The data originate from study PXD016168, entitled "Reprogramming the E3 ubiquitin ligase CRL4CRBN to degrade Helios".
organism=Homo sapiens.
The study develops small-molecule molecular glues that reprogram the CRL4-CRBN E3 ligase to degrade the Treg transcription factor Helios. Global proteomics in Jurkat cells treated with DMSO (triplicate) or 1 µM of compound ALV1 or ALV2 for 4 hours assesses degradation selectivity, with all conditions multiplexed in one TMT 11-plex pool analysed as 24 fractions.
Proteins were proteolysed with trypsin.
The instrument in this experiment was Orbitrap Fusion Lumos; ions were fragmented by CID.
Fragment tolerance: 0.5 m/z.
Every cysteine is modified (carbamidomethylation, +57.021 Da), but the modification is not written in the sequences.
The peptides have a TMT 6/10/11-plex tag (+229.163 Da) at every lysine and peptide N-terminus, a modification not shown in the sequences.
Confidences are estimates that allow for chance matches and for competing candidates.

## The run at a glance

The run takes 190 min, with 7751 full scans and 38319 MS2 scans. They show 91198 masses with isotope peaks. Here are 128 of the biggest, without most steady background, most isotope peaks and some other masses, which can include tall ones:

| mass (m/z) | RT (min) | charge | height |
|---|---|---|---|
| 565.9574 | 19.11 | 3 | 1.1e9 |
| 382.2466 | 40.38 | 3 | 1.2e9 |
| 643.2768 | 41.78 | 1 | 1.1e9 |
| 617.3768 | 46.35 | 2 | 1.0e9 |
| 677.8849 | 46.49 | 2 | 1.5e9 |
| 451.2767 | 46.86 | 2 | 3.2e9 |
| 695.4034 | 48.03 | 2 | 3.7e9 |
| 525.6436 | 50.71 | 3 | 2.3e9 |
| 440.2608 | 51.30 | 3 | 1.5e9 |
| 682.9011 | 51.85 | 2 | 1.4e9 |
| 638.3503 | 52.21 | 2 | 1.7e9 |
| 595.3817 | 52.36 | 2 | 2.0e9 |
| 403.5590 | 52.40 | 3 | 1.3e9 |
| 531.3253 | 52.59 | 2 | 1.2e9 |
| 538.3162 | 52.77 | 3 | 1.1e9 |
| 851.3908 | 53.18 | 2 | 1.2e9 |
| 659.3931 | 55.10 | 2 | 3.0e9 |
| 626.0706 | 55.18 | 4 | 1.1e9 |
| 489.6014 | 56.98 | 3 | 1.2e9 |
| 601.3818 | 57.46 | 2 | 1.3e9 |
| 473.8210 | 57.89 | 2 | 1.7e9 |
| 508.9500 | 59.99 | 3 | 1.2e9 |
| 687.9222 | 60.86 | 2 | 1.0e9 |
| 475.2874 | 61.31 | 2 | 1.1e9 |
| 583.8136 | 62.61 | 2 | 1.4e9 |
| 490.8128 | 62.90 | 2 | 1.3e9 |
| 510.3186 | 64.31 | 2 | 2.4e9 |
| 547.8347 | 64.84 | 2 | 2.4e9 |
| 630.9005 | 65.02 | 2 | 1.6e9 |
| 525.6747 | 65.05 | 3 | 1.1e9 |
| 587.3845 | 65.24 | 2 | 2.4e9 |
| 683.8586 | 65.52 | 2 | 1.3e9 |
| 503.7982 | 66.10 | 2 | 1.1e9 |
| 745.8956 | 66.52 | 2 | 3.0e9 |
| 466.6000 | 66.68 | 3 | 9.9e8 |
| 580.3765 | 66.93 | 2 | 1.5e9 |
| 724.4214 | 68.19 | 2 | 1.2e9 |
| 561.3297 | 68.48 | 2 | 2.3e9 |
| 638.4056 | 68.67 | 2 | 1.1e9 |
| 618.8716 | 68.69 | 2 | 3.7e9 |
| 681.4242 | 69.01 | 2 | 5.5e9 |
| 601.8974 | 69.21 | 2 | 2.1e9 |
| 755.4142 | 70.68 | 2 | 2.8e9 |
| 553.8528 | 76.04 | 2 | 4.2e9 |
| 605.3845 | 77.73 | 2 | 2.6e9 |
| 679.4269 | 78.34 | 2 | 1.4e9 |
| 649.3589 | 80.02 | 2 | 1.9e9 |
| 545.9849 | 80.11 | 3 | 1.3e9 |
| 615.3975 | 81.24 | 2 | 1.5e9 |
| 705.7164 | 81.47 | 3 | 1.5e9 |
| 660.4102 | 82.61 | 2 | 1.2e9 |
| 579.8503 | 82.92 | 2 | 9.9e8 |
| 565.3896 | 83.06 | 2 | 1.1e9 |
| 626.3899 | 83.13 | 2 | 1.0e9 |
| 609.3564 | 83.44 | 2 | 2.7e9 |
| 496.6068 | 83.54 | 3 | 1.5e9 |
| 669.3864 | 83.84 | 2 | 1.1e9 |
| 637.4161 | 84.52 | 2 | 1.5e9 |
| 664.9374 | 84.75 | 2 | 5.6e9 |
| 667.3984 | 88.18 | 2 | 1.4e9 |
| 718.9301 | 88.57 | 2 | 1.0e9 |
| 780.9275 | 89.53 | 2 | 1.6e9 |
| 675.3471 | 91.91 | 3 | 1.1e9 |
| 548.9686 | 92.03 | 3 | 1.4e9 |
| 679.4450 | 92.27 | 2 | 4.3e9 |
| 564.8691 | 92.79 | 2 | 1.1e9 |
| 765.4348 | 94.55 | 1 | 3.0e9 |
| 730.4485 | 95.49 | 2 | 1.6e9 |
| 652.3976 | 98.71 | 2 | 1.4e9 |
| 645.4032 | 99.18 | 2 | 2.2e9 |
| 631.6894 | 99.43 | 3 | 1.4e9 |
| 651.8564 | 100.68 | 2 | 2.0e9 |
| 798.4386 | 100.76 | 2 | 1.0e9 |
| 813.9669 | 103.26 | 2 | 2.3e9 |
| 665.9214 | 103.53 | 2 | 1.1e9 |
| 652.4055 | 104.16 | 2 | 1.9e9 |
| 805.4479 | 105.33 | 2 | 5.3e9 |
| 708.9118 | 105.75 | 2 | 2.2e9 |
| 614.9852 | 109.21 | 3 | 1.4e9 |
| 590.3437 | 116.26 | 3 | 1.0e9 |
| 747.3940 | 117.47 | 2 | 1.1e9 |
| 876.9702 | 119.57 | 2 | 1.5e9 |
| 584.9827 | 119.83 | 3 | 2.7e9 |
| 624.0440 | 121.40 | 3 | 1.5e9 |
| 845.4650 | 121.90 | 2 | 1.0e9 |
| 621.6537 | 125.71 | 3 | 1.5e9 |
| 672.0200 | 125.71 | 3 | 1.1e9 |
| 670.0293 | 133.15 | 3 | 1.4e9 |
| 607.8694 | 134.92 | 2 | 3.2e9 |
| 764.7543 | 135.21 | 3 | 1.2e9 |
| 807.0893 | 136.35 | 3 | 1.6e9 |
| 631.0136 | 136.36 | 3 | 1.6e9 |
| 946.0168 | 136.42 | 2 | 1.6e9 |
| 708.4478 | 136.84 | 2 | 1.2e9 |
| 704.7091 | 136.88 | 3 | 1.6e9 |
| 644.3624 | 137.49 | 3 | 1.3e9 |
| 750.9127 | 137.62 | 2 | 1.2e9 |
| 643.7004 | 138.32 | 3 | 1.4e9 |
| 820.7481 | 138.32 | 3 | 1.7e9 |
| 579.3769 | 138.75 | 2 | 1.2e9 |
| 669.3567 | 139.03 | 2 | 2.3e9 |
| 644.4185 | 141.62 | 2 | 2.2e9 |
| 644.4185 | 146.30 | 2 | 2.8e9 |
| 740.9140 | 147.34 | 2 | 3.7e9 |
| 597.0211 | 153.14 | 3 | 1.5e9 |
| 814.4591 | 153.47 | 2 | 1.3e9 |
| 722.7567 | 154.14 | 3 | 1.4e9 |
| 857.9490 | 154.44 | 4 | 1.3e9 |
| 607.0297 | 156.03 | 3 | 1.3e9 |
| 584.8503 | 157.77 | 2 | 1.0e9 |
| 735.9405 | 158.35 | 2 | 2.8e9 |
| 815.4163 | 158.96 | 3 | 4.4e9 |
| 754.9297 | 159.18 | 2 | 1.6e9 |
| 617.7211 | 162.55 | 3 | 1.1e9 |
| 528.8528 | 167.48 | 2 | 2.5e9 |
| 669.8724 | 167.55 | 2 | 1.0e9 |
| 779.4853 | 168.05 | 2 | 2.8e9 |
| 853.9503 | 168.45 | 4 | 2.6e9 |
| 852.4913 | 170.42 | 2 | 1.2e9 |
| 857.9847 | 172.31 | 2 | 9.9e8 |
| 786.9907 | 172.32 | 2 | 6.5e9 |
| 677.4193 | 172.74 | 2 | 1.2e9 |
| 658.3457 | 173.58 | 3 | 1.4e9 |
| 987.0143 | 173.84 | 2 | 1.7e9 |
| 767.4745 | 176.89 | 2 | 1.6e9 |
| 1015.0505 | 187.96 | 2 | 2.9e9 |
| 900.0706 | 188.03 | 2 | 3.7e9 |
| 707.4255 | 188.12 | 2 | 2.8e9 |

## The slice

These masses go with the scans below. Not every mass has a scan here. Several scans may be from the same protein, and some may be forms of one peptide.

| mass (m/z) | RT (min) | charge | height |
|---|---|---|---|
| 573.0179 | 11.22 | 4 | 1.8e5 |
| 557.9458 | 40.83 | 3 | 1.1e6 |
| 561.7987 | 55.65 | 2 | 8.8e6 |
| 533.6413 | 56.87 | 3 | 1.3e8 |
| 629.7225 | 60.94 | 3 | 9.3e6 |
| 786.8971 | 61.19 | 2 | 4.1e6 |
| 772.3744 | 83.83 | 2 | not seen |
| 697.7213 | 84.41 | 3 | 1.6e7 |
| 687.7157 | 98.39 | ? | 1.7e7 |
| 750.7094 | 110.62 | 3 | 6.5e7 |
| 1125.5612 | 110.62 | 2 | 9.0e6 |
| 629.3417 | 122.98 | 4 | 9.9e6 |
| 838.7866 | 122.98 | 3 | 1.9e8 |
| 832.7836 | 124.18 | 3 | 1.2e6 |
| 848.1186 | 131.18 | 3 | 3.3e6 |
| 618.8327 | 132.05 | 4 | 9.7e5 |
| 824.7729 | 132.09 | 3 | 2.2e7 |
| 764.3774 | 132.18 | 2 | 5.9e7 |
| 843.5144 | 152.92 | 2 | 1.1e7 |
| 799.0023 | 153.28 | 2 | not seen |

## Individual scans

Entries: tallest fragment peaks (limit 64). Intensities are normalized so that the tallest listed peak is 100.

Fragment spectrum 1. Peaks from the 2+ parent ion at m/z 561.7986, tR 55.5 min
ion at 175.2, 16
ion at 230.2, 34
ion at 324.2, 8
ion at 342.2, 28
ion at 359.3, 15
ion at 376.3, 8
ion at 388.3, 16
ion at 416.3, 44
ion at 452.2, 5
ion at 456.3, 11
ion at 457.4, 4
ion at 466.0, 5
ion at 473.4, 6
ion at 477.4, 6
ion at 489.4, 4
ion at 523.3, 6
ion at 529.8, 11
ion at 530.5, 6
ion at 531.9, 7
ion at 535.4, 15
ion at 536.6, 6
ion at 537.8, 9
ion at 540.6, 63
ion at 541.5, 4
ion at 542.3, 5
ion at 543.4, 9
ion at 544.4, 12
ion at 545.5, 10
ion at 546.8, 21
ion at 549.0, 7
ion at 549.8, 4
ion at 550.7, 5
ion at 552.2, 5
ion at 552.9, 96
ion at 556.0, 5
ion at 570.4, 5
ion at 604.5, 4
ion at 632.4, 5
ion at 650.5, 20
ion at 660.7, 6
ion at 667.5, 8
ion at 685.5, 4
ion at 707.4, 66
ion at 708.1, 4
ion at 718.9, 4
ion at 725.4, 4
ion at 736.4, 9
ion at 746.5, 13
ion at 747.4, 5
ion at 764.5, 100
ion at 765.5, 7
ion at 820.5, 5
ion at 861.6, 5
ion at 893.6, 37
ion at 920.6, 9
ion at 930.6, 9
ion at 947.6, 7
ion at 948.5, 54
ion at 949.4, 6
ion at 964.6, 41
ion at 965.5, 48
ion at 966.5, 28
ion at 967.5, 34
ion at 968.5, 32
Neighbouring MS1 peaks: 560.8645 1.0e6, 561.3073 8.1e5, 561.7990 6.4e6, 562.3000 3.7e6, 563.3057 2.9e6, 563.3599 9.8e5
Candidate sequences: {"WFSNPSR": "90%"}
Marked peaks:
175.2: y1
359.3: y3
473.4: y4
707.4: y6
416.3: b1
650.5: b3
764.5: b4
861.6: b5
948.5: b6
342.2: y3-NH3
456.3: y4-NH3
542.3: y5-H2O
632.4: b3-H2O
746.5: b4-H2O
930.6: b6-H2O
388.3: a1
535.4: a2
736.4: a4
920.6: a6
552.9: parent-H2O²⁺
457.4: y4-NH3+i
765.5: b4+i
949.4: b6+i

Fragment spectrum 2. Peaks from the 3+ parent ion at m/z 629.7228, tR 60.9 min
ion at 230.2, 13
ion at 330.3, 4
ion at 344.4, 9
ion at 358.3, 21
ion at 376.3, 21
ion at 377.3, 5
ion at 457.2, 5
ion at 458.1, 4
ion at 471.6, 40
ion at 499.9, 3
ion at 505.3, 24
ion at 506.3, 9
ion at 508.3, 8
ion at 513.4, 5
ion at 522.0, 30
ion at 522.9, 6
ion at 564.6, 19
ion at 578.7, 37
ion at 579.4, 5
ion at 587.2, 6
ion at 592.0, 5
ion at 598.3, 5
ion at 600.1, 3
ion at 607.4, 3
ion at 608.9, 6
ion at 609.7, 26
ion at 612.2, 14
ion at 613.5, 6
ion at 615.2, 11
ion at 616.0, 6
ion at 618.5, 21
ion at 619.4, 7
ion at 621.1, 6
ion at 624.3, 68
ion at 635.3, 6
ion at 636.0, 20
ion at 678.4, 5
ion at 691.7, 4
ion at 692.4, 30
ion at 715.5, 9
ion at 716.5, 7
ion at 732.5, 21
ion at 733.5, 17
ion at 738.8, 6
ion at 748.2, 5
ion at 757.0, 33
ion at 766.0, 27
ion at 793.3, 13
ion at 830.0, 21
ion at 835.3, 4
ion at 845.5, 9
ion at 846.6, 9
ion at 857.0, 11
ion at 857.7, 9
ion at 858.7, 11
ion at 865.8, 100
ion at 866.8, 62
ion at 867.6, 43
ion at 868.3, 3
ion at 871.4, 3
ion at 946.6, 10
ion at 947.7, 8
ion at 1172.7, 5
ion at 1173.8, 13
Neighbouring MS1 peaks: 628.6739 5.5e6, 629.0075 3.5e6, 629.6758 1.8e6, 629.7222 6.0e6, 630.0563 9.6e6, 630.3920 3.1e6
Candidate sequences: {"QKPETLNLEK": "99%"}
Marked peaks:
376.3: y1
505.3: y2
618.5: y3
732.5: y4
845.5: y5
946.6: y6
1172.7: y8
587.2: y8²⁺
766.0: y9²⁺
715.5: b2
471.6: b4²⁺
522.0: b5²⁺
578.7: b6²⁺
692.4: b8²⁺
330.3: a1
377.3: y1+i
506.3: y2+i
619.4: y3+i

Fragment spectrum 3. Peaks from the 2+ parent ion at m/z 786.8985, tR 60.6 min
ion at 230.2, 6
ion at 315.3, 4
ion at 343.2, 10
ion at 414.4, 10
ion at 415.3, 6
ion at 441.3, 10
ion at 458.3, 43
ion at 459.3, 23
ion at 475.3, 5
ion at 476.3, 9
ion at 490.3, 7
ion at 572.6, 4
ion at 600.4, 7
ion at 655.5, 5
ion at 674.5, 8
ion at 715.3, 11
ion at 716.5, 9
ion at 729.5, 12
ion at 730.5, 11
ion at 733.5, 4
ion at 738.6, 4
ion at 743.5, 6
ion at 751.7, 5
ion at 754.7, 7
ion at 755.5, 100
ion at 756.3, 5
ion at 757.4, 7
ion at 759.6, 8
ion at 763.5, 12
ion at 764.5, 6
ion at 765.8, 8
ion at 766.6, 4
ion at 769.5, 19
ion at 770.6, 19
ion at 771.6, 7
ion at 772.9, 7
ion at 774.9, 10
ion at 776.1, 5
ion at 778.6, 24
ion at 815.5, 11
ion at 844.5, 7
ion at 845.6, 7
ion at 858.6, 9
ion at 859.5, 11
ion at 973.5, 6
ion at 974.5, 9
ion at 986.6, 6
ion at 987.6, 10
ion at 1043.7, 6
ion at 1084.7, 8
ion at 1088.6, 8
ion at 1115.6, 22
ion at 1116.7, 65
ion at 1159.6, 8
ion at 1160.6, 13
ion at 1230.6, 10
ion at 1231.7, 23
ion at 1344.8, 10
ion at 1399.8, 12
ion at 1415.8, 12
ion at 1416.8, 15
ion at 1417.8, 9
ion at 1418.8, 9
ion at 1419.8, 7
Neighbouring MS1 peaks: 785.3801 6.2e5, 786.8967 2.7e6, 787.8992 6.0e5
Candidate sequences: {"LAWEQ(+0.98)QEPGER": "95%", "LAWEQQ(+0.98)EPGER": "5%"}
These differ only in where the modification sits.
Marked peaks (top candidate):
458.3: y4
715.3: y6
844.5: y7
973.5: y8
1159.6: y9
1230.6: y10
414.4: b2
600.4: b3
729.5: b4
858.6: b5
986.6: b6
1115.6: b7
441.3: y4-NH3
315.3: a1
572.6: a3
343.2: b1 or y3-H2O

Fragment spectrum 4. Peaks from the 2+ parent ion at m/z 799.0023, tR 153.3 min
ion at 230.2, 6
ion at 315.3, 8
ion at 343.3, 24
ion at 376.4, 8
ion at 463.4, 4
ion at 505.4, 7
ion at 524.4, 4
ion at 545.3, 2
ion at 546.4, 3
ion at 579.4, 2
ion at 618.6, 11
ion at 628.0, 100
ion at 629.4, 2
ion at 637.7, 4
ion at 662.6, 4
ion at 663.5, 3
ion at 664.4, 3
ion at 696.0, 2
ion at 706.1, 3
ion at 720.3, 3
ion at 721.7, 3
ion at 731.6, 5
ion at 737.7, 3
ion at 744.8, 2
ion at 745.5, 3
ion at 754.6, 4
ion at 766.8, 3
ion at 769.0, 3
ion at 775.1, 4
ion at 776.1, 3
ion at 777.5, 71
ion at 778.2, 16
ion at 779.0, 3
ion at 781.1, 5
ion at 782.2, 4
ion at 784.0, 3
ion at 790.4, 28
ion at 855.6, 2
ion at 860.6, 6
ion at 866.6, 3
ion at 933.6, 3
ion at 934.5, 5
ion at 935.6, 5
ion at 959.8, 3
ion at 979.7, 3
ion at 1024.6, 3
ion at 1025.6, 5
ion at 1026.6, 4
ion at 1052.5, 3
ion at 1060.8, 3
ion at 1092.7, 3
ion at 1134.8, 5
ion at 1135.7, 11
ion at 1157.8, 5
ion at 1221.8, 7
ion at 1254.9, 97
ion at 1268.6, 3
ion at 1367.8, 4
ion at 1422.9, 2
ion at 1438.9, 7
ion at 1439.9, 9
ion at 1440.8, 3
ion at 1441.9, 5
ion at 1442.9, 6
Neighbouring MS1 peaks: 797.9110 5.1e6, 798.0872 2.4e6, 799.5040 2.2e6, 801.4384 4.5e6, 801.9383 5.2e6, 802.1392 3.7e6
Candidate sequences: {"LPPTVEIIEK": "99%"}
Marked peaks:
376.4: y1
505.4: y2
618.6: y3
731.6: y4
860.6: y5
959.8: y6
1060.8: y7
1157.8: y8
579.4: y8²⁺
1254.9: y9
628.0: y9²⁺
343.3: b1
737.7: b5
866.6: b6
979.7: b7
1092.7: b8
1221.8: b9
315.3: a1

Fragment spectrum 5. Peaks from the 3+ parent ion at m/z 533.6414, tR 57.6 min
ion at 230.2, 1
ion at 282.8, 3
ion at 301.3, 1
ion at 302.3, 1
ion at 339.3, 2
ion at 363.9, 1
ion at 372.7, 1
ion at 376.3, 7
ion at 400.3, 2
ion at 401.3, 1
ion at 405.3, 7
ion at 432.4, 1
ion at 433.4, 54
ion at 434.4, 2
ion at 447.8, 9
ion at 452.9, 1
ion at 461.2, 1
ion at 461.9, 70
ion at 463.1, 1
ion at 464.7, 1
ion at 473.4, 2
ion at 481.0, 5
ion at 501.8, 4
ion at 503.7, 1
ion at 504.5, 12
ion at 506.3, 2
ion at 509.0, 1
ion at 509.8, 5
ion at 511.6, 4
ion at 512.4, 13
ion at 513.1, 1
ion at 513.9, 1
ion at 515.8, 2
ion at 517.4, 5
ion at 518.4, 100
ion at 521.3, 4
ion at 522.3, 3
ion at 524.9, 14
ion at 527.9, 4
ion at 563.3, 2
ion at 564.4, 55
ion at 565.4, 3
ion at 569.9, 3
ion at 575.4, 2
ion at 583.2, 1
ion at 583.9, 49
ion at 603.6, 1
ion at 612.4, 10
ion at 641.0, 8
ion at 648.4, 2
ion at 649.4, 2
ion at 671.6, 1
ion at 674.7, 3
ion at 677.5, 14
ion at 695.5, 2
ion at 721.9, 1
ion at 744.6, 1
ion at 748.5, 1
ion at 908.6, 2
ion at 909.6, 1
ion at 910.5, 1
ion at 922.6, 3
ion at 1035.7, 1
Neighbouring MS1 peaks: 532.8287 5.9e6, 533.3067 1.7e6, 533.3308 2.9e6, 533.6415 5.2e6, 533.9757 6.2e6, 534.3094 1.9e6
Candidate sequences: {"HQAENLLMGK": "99%"}
Marked peaks:
376.3: y1
433.4: y2
564.4: y3
282.8: y3²⁺
677.5: y4
517.4: y7²⁺
405.3: b5²⁺
922.6: b6
461.9: b6²⁺
518.4: b7²⁺
583.9: b8²⁺
612.4: b9²⁺
527.9: parent-H2O³⁺
434.4: y2+i
565.4: y3+i

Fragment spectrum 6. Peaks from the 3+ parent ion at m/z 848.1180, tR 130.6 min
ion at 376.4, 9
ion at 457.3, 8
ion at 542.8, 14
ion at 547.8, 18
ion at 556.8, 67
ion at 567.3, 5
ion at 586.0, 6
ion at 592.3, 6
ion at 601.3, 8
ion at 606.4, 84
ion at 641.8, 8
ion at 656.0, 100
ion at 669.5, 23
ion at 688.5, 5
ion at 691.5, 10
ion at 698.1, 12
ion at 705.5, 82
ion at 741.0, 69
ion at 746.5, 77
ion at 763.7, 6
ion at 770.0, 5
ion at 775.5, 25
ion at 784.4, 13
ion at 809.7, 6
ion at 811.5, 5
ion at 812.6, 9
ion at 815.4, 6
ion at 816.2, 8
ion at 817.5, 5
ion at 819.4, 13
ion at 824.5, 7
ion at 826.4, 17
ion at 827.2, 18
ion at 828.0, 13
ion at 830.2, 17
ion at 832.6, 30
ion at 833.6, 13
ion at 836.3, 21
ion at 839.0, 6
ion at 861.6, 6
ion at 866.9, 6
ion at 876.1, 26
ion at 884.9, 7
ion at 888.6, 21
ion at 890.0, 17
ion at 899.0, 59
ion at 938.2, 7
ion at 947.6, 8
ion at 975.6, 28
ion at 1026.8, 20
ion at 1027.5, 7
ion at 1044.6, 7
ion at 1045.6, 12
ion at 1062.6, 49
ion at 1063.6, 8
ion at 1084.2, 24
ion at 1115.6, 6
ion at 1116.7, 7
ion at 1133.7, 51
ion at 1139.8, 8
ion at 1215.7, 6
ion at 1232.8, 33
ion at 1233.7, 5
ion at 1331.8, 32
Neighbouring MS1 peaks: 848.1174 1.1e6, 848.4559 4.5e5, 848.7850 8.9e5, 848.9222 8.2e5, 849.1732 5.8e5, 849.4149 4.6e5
Candidate sequences: {"FLGPEDSHVVVAS(+27.99)NSPCLK": "85%"}
Marked peaks:
376.4: y1
746.5: y4
833.6: y5
947.6: y6
1062.6: y7
1133.7: y8
567.3: y8²⁺
1232.8: y9
1331.8: y10
784.4: y12²⁺
828.0: y13²⁺
888.6: b6
975.6: b7
556.8: b8²⁺
606.4: b9²⁺
656.0: b10²⁺
705.5: b11²⁺
741.0: b12²⁺
899.0: b15²⁺
1044.6: y7-H2O
1045.6: y7-NH3
1116.7: y8-NH3
1215.7: y9-NH3
775.5: y12-H2O²⁺
890.0: b15-H2O²⁺
1063.6: y7+i
1233.7: y9+i

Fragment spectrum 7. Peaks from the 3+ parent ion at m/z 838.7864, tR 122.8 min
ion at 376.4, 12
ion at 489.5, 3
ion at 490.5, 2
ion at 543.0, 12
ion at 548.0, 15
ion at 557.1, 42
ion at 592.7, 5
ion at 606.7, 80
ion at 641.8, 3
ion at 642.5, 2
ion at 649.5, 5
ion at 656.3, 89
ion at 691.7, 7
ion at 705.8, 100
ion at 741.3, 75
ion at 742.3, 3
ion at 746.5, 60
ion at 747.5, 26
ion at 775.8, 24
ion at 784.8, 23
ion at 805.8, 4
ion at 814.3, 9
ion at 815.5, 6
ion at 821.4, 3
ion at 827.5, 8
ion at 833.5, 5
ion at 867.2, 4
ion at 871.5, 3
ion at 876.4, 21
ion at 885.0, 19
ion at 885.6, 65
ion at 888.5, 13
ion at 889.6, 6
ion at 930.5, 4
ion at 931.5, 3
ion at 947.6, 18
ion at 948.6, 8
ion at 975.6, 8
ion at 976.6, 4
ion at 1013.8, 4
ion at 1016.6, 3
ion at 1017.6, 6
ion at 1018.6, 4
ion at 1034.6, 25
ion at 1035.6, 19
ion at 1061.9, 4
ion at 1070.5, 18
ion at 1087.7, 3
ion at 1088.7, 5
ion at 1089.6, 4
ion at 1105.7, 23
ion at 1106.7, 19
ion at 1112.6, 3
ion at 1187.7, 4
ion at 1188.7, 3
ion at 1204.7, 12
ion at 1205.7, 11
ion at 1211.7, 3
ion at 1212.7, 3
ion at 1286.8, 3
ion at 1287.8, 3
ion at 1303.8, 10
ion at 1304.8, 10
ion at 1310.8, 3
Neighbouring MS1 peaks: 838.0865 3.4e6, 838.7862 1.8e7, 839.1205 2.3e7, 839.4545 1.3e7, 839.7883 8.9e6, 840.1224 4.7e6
Against scan 6, the neutral mass is about 27.99 Da lighter. Shared peaks include scan 6's b9²⁺, b10²⁺, b11²⁺, b12²⁺, y1, y4, y5 and y6. Moved by the same mass, divided by the ion's charge: scan 6's b15²⁺ to 885.0, y7 to 1034.6, y8 to 1105.7, y9 to 1204.7, y10 to 1303.8.
Candidate sequences: {"FLGPEDSHVVVASNSPCLK": "99%"}
Marked peaks:
376.4: y1
489.5: y2
649.5: y3
746.5: y4
833.5: y5
947.6: y6
1034.6: y7
1105.7: y8
1204.7: y9
1303.8: y10
814.3: y13²⁺
543.0: y13³⁺
888.5: b6
975.6: b7
1112.6: b8
557.1: b8²⁺
1211.7: b9
606.7: b9²⁺
1310.8: b10
656.3: b10²⁺
705.8: b11²⁺
741.3: b12²⁺
784.8: b13²⁺
885.0: b15²⁺
1070.5: b18²⁺
930.5: y6-NH3
1016.6: y7-H2O
1017.6: y7-NH3
1087.7: y8-H2O
1088.7: y8-NH3
1187.7: y9-NH3
1286.8: y10-NH3
548.0: b8-H2O²⁺
775.8: b13-H2O²⁺
747.5: y4+i
889.6: b6+i
931.5: y6-NH3+i
948.6: y6+i
976.6: b7+i
1018.6: y7-NH3+i
1035.6: y7+i
1089.6: y8-NH3+i
1106.7: y8+i
1188.7: y9-NH3+i
1205.7: y9+i
1212.7: b9+i
1287.8: y10-NH3+i

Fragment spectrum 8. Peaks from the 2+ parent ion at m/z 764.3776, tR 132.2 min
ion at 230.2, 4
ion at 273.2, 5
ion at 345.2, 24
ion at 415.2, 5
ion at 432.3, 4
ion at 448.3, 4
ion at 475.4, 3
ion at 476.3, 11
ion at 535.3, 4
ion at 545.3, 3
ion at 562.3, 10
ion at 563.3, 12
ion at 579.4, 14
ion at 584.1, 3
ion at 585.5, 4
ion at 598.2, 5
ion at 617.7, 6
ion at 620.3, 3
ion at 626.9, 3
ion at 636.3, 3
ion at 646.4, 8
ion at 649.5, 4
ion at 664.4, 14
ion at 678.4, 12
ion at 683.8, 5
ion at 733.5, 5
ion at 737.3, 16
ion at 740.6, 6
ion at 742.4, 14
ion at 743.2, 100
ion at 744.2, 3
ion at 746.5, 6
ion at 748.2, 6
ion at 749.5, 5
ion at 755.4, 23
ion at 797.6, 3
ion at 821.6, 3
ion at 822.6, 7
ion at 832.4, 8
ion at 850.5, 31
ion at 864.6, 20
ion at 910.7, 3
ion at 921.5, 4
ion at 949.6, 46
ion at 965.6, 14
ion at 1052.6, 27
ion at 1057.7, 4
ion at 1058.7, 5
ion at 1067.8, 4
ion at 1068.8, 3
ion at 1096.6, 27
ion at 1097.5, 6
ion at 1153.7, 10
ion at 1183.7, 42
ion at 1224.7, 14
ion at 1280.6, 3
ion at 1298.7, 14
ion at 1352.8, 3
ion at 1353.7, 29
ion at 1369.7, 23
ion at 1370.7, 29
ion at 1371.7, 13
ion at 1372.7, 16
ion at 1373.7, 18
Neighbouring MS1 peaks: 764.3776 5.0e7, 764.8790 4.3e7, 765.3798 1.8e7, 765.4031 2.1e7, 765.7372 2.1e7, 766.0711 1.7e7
Candidate sequences: {"DMSTWVFGAER": "99%"}
Marked peaks:
432.3: y4
579.4: y5
678.4: y6
864.6: y7
965.6: y8
1052.6: y9
1183.7: y10
345.2: b1
476.3: b2
563.3: b3
664.4: b4
850.5: b5
949.6: b6
1096.6: b7
1153.7: b8
1224.7: b9
1353.7: b10
415.2: y4-NH3
562.3: y5-NH3
545.3: b3-H2O
646.4: b4-H2O
832.4: b5-H2O
448.3: a2
535.3: a3
822.6: a5
921.5: a6
755.4: parent-H2O²⁺
1097.5: b7+i

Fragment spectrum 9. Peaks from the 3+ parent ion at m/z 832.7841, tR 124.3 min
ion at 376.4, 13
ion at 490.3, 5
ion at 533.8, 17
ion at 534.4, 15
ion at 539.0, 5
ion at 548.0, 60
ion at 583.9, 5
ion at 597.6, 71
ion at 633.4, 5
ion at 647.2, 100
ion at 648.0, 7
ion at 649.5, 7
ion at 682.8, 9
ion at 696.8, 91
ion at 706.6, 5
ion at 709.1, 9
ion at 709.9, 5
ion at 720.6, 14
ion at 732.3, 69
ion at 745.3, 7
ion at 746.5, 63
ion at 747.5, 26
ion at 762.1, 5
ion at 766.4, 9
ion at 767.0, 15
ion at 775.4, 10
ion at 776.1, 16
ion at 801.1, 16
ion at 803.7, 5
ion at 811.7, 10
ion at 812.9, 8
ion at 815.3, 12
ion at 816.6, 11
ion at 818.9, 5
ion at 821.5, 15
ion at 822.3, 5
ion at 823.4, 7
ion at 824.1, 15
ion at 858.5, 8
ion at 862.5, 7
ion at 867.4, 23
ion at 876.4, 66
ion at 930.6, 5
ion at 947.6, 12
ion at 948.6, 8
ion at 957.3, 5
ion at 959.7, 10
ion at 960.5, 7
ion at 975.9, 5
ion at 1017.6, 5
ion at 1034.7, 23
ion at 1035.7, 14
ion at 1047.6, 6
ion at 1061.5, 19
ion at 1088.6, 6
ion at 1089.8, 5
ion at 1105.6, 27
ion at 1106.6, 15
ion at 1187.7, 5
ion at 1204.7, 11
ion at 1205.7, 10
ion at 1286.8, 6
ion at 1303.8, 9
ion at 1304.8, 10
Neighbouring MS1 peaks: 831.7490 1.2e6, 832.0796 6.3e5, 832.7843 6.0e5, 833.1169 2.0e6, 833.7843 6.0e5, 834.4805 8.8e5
Against scan 7, the neutral mass is about 18.01 Da lighter. Recurring here: scan 7's y1, y3, y4, y6, y7, y8, y9 and y10. Moved by the same mass, divided by the ion's charge: that scan's b8²⁺ to 548.0, b9²⁺ to 597.6, b10²⁺ to 647.2, b11²⁺ to 696.8, b12²⁺ to 732.3.
Candidate sequences: {"FLGPED(-18.01)SHVVVASNSPCLK": "55%", "FLGPEDS(-18.01)HVVVASNSPCLK": "30%"}
These differ only in where the modification sits.
Marked peaks (top candidate):
376.4: y1
649.5: y3
746.5: y4
947.6: y6
1034.7: y7
1105.6: y8
1204.7: y9
1303.8: y10
862.5: y14²⁺
490.3: b2
548.0: b8²⁺
597.6: b9²⁺
647.2: b10²⁺
696.8: b11²⁺
732.3: b12²⁺
775.4: b13²⁺
876.4: b15²⁺
1061.5: b18²⁺
930.6: y6-NH3
1017.6: y7-NH3
1088.6: y8-NH3
1187.7: y9-NH3
1286.8: y10-NH3
747.5: y4+i
948.6: y6+i
1035.7: y7+i
1089.8: y8-NH3+i
1106.6: y8+i
1205.7: y9+i

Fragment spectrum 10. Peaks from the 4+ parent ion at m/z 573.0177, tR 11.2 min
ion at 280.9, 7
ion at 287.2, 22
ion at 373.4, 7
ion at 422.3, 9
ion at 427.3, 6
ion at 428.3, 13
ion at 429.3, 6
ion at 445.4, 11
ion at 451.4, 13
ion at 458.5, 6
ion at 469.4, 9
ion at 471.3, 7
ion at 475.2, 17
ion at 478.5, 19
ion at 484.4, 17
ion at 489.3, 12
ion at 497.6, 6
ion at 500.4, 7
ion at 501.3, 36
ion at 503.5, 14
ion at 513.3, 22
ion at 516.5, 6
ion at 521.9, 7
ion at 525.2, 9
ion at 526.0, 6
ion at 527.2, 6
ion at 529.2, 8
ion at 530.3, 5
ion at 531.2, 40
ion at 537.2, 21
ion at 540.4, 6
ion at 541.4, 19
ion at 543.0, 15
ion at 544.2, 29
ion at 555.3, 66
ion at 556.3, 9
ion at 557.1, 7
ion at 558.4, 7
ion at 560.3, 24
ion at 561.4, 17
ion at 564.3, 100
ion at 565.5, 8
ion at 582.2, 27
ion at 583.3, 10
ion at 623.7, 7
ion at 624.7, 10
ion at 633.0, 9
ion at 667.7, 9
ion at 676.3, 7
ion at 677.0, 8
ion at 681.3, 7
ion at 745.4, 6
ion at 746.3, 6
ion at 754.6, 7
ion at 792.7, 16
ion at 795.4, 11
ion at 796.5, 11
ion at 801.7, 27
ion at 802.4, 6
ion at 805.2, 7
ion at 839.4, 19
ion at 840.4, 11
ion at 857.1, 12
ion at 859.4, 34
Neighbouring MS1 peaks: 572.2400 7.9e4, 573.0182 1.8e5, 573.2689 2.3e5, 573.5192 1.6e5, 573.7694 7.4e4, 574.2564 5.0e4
Candidate sequences: {"CVAQGSGHTHSVGTVCCSR": "99%"}
Marked peaks:
422.3: y3
582.2: y4
681.3: y5
839.4: y7
513.3: y9²⁺
801.7: y15²⁺
489.3: b2
560.3: b3
745.4: b5
564.3: b9²⁺
633.0: b10²⁺
754.6: b13²⁺
471.3: b2-H2O
555.3: b9-H2O²⁺
583.3: y4+i
840.4: y7+i

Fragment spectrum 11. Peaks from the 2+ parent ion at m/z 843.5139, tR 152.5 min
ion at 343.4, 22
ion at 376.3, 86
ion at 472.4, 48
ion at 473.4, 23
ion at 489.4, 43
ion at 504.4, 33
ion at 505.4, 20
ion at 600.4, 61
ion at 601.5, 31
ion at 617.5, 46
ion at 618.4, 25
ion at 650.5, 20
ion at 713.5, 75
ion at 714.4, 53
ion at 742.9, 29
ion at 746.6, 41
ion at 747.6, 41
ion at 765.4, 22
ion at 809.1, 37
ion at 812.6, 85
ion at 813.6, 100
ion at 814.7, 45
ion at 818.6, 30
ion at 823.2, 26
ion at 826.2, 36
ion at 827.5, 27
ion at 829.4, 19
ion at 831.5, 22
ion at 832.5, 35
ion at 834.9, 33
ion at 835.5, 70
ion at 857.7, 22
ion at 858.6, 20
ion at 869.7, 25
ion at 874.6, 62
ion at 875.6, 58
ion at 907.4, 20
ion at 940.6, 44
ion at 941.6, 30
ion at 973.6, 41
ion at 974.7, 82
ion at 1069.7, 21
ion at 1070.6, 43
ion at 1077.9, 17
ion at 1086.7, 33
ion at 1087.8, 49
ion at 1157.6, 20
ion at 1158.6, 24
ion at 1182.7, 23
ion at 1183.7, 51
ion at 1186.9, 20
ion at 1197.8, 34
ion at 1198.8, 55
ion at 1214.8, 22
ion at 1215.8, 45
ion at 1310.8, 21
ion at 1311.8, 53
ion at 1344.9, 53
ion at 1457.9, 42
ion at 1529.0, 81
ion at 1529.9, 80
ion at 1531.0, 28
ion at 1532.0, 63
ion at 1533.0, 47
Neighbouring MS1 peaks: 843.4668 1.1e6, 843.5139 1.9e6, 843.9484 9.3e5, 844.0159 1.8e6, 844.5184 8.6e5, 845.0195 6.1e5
Candidate sequences: {"LEQLVQEQLK": "99%"}
Marked peaks:
376.3: y1
489.4: y2
617.5: y3
746.6: y4
874.6: y5
973.6: y6
1086.7: y7
1214.8: y8
343.4: b1
472.4: b2
600.4: b3
713.5: b4
812.6: b5
940.6: b6
1069.7: b7
1197.8: b8
1310.8: b9
834.9: parent-H2O²⁺
601.5: b3+i
941.6: b6+i

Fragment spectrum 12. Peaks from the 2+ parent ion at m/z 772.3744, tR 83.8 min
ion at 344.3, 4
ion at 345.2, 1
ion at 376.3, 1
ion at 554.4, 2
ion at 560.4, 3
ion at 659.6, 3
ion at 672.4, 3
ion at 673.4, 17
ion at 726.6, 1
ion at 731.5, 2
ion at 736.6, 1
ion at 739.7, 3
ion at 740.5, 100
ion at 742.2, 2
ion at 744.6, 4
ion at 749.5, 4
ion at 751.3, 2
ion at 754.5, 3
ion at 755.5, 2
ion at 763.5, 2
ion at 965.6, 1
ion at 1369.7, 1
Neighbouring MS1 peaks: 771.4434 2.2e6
Candidate sequences: {"DM(+15.99)STWVFGAER": "90%"}
Marked peaks:
1369.7: b10
763.5: parent-H2O²⁺

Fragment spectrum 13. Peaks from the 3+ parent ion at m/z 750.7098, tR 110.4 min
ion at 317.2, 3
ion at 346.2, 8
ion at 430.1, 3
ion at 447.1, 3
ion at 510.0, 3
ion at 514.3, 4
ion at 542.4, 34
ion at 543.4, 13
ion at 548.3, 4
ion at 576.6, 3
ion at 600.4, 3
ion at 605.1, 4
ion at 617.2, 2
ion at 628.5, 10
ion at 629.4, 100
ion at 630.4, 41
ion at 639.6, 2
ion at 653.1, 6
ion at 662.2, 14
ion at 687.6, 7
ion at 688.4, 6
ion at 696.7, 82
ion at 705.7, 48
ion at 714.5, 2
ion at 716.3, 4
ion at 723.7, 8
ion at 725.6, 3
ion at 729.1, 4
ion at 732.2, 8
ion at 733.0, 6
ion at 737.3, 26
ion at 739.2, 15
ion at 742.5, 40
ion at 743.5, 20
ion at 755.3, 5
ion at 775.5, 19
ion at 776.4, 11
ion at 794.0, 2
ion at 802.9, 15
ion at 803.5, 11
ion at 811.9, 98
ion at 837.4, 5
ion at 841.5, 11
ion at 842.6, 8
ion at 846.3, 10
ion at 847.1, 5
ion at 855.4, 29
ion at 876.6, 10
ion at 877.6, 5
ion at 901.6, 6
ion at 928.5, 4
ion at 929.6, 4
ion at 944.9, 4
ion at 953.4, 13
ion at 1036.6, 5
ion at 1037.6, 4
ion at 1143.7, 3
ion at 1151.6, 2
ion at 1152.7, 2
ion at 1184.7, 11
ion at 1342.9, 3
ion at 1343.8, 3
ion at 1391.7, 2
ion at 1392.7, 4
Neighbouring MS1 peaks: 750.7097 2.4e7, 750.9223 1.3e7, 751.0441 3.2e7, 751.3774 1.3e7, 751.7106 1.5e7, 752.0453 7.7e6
Candidate sequences: {"GNLNFTCDGNSVISPVGNR": "99%"}
Marked peaks:
346.2: y3
542.4: y5
629.4: y6
742.5: y7
841.5: y8
928.5: y9
514.3: b3
628.5: b4
775.5: b5
876.6: b6
1036.6: b7
1151.6: b8
662.2: b10²⁺
705.7: b11²⁺
855.4: b14²⁺
953.4: b16²⁺
1391.7: b11-H2O
1392.7: b11-NH3
696.7: b11-H2O²⁺
600.4: a4
811.9: y15²⁺ or b13²⁺
543.4: y5+i
630.4: y6+i
743.5: y7+i
776.4: b5+i
877.6: b6+i
1037.6: b7+i

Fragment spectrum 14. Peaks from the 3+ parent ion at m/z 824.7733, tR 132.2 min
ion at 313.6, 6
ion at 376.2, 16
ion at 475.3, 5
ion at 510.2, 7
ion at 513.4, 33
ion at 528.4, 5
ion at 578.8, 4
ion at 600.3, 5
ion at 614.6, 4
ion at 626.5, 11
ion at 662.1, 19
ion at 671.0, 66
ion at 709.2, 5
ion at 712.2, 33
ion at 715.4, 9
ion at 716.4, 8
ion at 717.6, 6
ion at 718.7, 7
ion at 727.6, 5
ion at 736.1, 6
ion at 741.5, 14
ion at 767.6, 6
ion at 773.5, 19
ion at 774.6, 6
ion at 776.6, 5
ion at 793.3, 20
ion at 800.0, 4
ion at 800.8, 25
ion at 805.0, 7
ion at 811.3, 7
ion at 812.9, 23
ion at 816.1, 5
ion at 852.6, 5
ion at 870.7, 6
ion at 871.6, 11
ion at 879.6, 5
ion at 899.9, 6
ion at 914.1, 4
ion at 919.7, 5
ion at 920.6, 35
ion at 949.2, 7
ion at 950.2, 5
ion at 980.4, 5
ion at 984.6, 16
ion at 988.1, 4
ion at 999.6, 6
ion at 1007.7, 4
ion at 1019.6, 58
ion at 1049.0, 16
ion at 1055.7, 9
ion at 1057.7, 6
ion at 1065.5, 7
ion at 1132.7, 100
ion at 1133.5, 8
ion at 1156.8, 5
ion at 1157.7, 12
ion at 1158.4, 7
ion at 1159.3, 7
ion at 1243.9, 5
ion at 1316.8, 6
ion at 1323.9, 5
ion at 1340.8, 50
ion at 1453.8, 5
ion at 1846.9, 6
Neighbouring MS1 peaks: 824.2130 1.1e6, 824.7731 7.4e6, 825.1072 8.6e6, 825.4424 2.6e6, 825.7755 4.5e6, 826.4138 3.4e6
Candidate sequences: {"LDEEGFVLPSTANEDIHK": "99%"}
Marked peaks:
376.2: y1
513.4: y2
626.5: y3
741.5: y4
870.7: y5
984.6: y6
1055.7: y7
528.4: y7²⁺
1156.8: y8
578.8: y8²⁺
1340.8: y10
671.0: y10²⁺
1453.8: y11
727.6: y11²⁺
1065.5: y17²⁺
773.5: b5
920.6: b6
1019.6: b7
1132.7: b8
1316.8: b10
1846.9: b15
1049.0: b17²⁺
852.6: y5-H2O
662.1: y10-H2O²⁺
736.1: b12-H2O²⁺
793.3: b13-H2O²⁺
774.6: b5+i

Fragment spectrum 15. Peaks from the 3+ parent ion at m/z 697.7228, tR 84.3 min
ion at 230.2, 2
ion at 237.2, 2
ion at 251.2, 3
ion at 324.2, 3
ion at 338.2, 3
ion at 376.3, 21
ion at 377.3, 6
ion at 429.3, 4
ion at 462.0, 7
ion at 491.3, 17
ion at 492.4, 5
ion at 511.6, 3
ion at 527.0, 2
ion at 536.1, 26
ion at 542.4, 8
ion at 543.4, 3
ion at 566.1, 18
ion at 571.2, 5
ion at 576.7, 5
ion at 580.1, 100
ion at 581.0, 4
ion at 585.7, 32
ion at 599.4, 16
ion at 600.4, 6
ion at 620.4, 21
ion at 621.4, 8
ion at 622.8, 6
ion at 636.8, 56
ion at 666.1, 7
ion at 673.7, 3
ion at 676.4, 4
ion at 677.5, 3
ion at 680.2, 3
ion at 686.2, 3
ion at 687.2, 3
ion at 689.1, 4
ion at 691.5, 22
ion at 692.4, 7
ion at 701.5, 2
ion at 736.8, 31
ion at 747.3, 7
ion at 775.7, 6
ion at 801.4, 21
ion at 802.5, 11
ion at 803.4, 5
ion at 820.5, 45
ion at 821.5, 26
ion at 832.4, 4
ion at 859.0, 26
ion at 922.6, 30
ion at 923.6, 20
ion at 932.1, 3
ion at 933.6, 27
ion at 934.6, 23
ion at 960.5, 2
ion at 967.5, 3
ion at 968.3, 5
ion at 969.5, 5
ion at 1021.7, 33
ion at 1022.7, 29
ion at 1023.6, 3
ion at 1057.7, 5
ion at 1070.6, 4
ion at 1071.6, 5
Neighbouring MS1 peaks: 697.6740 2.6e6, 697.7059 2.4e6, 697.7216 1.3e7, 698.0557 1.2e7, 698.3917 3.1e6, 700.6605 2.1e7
Candidate sequences: {"AQIGPPEVHLEAEDK": "99%"}
Marked peaks:
376.3: y1
491.3: y2
620.4: y3
691.5: y4
820.5: y5
933.6: y6
1070.6: y7
536.1: y7²⁺
585.7: y8²⁺
429.3: b2
542.4: b3
599.4: b4
922.6: b7
462.0: b7²⁺
1021.7: b8
580.1: b9²⁺
636.8: b10²⁺
736.8: b12²⁺
801.4: b13²⁺
377.3: y1+i
492.4: y2+i
543.4: b3+i
600.4: b4+i
621.4: y3+i
692.4: y4+i
821.5: y5+i
923.6: b7+i

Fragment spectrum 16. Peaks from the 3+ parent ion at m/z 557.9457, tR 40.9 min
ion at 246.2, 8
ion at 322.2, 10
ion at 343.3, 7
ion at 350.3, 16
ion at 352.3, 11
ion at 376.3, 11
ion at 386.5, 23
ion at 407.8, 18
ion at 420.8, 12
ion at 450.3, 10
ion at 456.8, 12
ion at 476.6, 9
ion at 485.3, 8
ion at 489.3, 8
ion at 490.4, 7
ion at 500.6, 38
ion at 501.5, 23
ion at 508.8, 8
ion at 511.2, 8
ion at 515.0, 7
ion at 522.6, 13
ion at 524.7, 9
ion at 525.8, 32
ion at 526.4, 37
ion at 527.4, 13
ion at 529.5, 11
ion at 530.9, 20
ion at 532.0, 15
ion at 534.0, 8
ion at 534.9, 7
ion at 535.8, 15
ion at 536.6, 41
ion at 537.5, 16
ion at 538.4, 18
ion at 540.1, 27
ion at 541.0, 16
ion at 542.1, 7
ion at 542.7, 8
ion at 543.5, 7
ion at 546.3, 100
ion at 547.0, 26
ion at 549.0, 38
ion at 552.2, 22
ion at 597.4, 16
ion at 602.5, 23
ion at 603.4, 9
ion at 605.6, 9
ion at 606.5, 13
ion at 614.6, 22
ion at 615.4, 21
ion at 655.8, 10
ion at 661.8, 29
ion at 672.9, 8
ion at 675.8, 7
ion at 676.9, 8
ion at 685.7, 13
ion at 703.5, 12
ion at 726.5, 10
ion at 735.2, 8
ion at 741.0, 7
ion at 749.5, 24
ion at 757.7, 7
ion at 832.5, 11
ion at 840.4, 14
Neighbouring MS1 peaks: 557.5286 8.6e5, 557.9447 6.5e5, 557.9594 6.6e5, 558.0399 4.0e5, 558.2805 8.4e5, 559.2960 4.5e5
Candidate sequences: {"TGTLTENEM(+15.99)QFR": "99%"}
Marked peaks:
322.2: y2
450.3: y3
597.4: y4
726.5: y5
840.4: y6
420.8: y6²⁺
485.3: y7²⁺
535.8: y8²⁺
489.3: b3
602.5: b4
703.5: b5
832.5: b6
538.4: b8²⁺
675.8: b10²⁺
749.5: b11²⁺
552.2: parent-H2O³⁺
603.4: b4+i

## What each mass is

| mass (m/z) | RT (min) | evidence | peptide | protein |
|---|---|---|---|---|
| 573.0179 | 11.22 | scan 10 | CVAQGSGHTHSVGTVCCSR | TBL3 |
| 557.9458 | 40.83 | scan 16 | TGTLTENEM(+15.99)QFR | ATP11B |
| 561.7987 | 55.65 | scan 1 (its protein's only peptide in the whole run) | WFSNPSR | EIF4ENIF1 (rests on one peptide) |
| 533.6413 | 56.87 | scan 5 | HQAENLLMGK | GRAP2 |
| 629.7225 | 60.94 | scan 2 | QKPETLNLEK | SPICE1 |
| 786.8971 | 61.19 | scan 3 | LAWEQ(+0.98)QEPGER (site uncertain) | BOP1 |
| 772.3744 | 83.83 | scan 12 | DM(+15.99)STWVFGAER | PWP2 |
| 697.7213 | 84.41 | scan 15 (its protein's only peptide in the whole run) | AQIGPPEVHLEAEDK | IFNAR1 (rests on one peptide) |
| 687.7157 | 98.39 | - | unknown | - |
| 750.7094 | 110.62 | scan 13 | GNLNFTCDGNSVISPVGNR | PWP2 |
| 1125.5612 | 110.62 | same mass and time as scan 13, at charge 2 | GNLNFTCDGNSVISPVGNR | PWP2 |
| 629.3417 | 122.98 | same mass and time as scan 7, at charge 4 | FLGPEDSHVVVASNSPCLK | TBL3 |
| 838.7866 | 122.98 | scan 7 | FLGPEDSHVVVASNSPCLK | TBL3 |
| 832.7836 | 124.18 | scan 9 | FLGPED(-18.01)SHVVVASNSPCLK (site uncertain) | TBL3 |
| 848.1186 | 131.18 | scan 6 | FLGPEDSHVVVAS(+27.99)NSPCLK | TBL3 |
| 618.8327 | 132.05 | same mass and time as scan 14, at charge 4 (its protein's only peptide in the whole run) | LDEEGFVLPSTANEDIHK | FASTKD3 (rests on one peptide) |
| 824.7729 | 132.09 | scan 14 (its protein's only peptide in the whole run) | LDEEGFVLPSTANEDIHK | FASTKD3 (rests on one peptide) |
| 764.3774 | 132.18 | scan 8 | DMSTWVFGAER | PWP2 |
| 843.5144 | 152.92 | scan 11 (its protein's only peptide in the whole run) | LEQLVQEQLK | BCL2L12 (rests on one peptide) |
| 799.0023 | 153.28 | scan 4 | LPPTVEIIEK | SPICE1 |

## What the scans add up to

- Scans 2 and 4: 2 peptides of Spindle and centriole-associated protein 1 (SPICE1, Q8N0Z3). These scans cover residues 80-89 and 566-575 of its 855 residues.
- Scans 6, 7, 9 and 10: 2 peptides of Transducin beta-like protein 3 (TBL3, Q12788). These scans cover residues 342-360 and 413-431 of its 808 residues.
- Scans 8, 12 and 13: 2 peptides of Periodic tryptophan protein 2 homolog (PWP2, Q15269). These scans cover residues 18-36 and 165-175 of its 919 residues.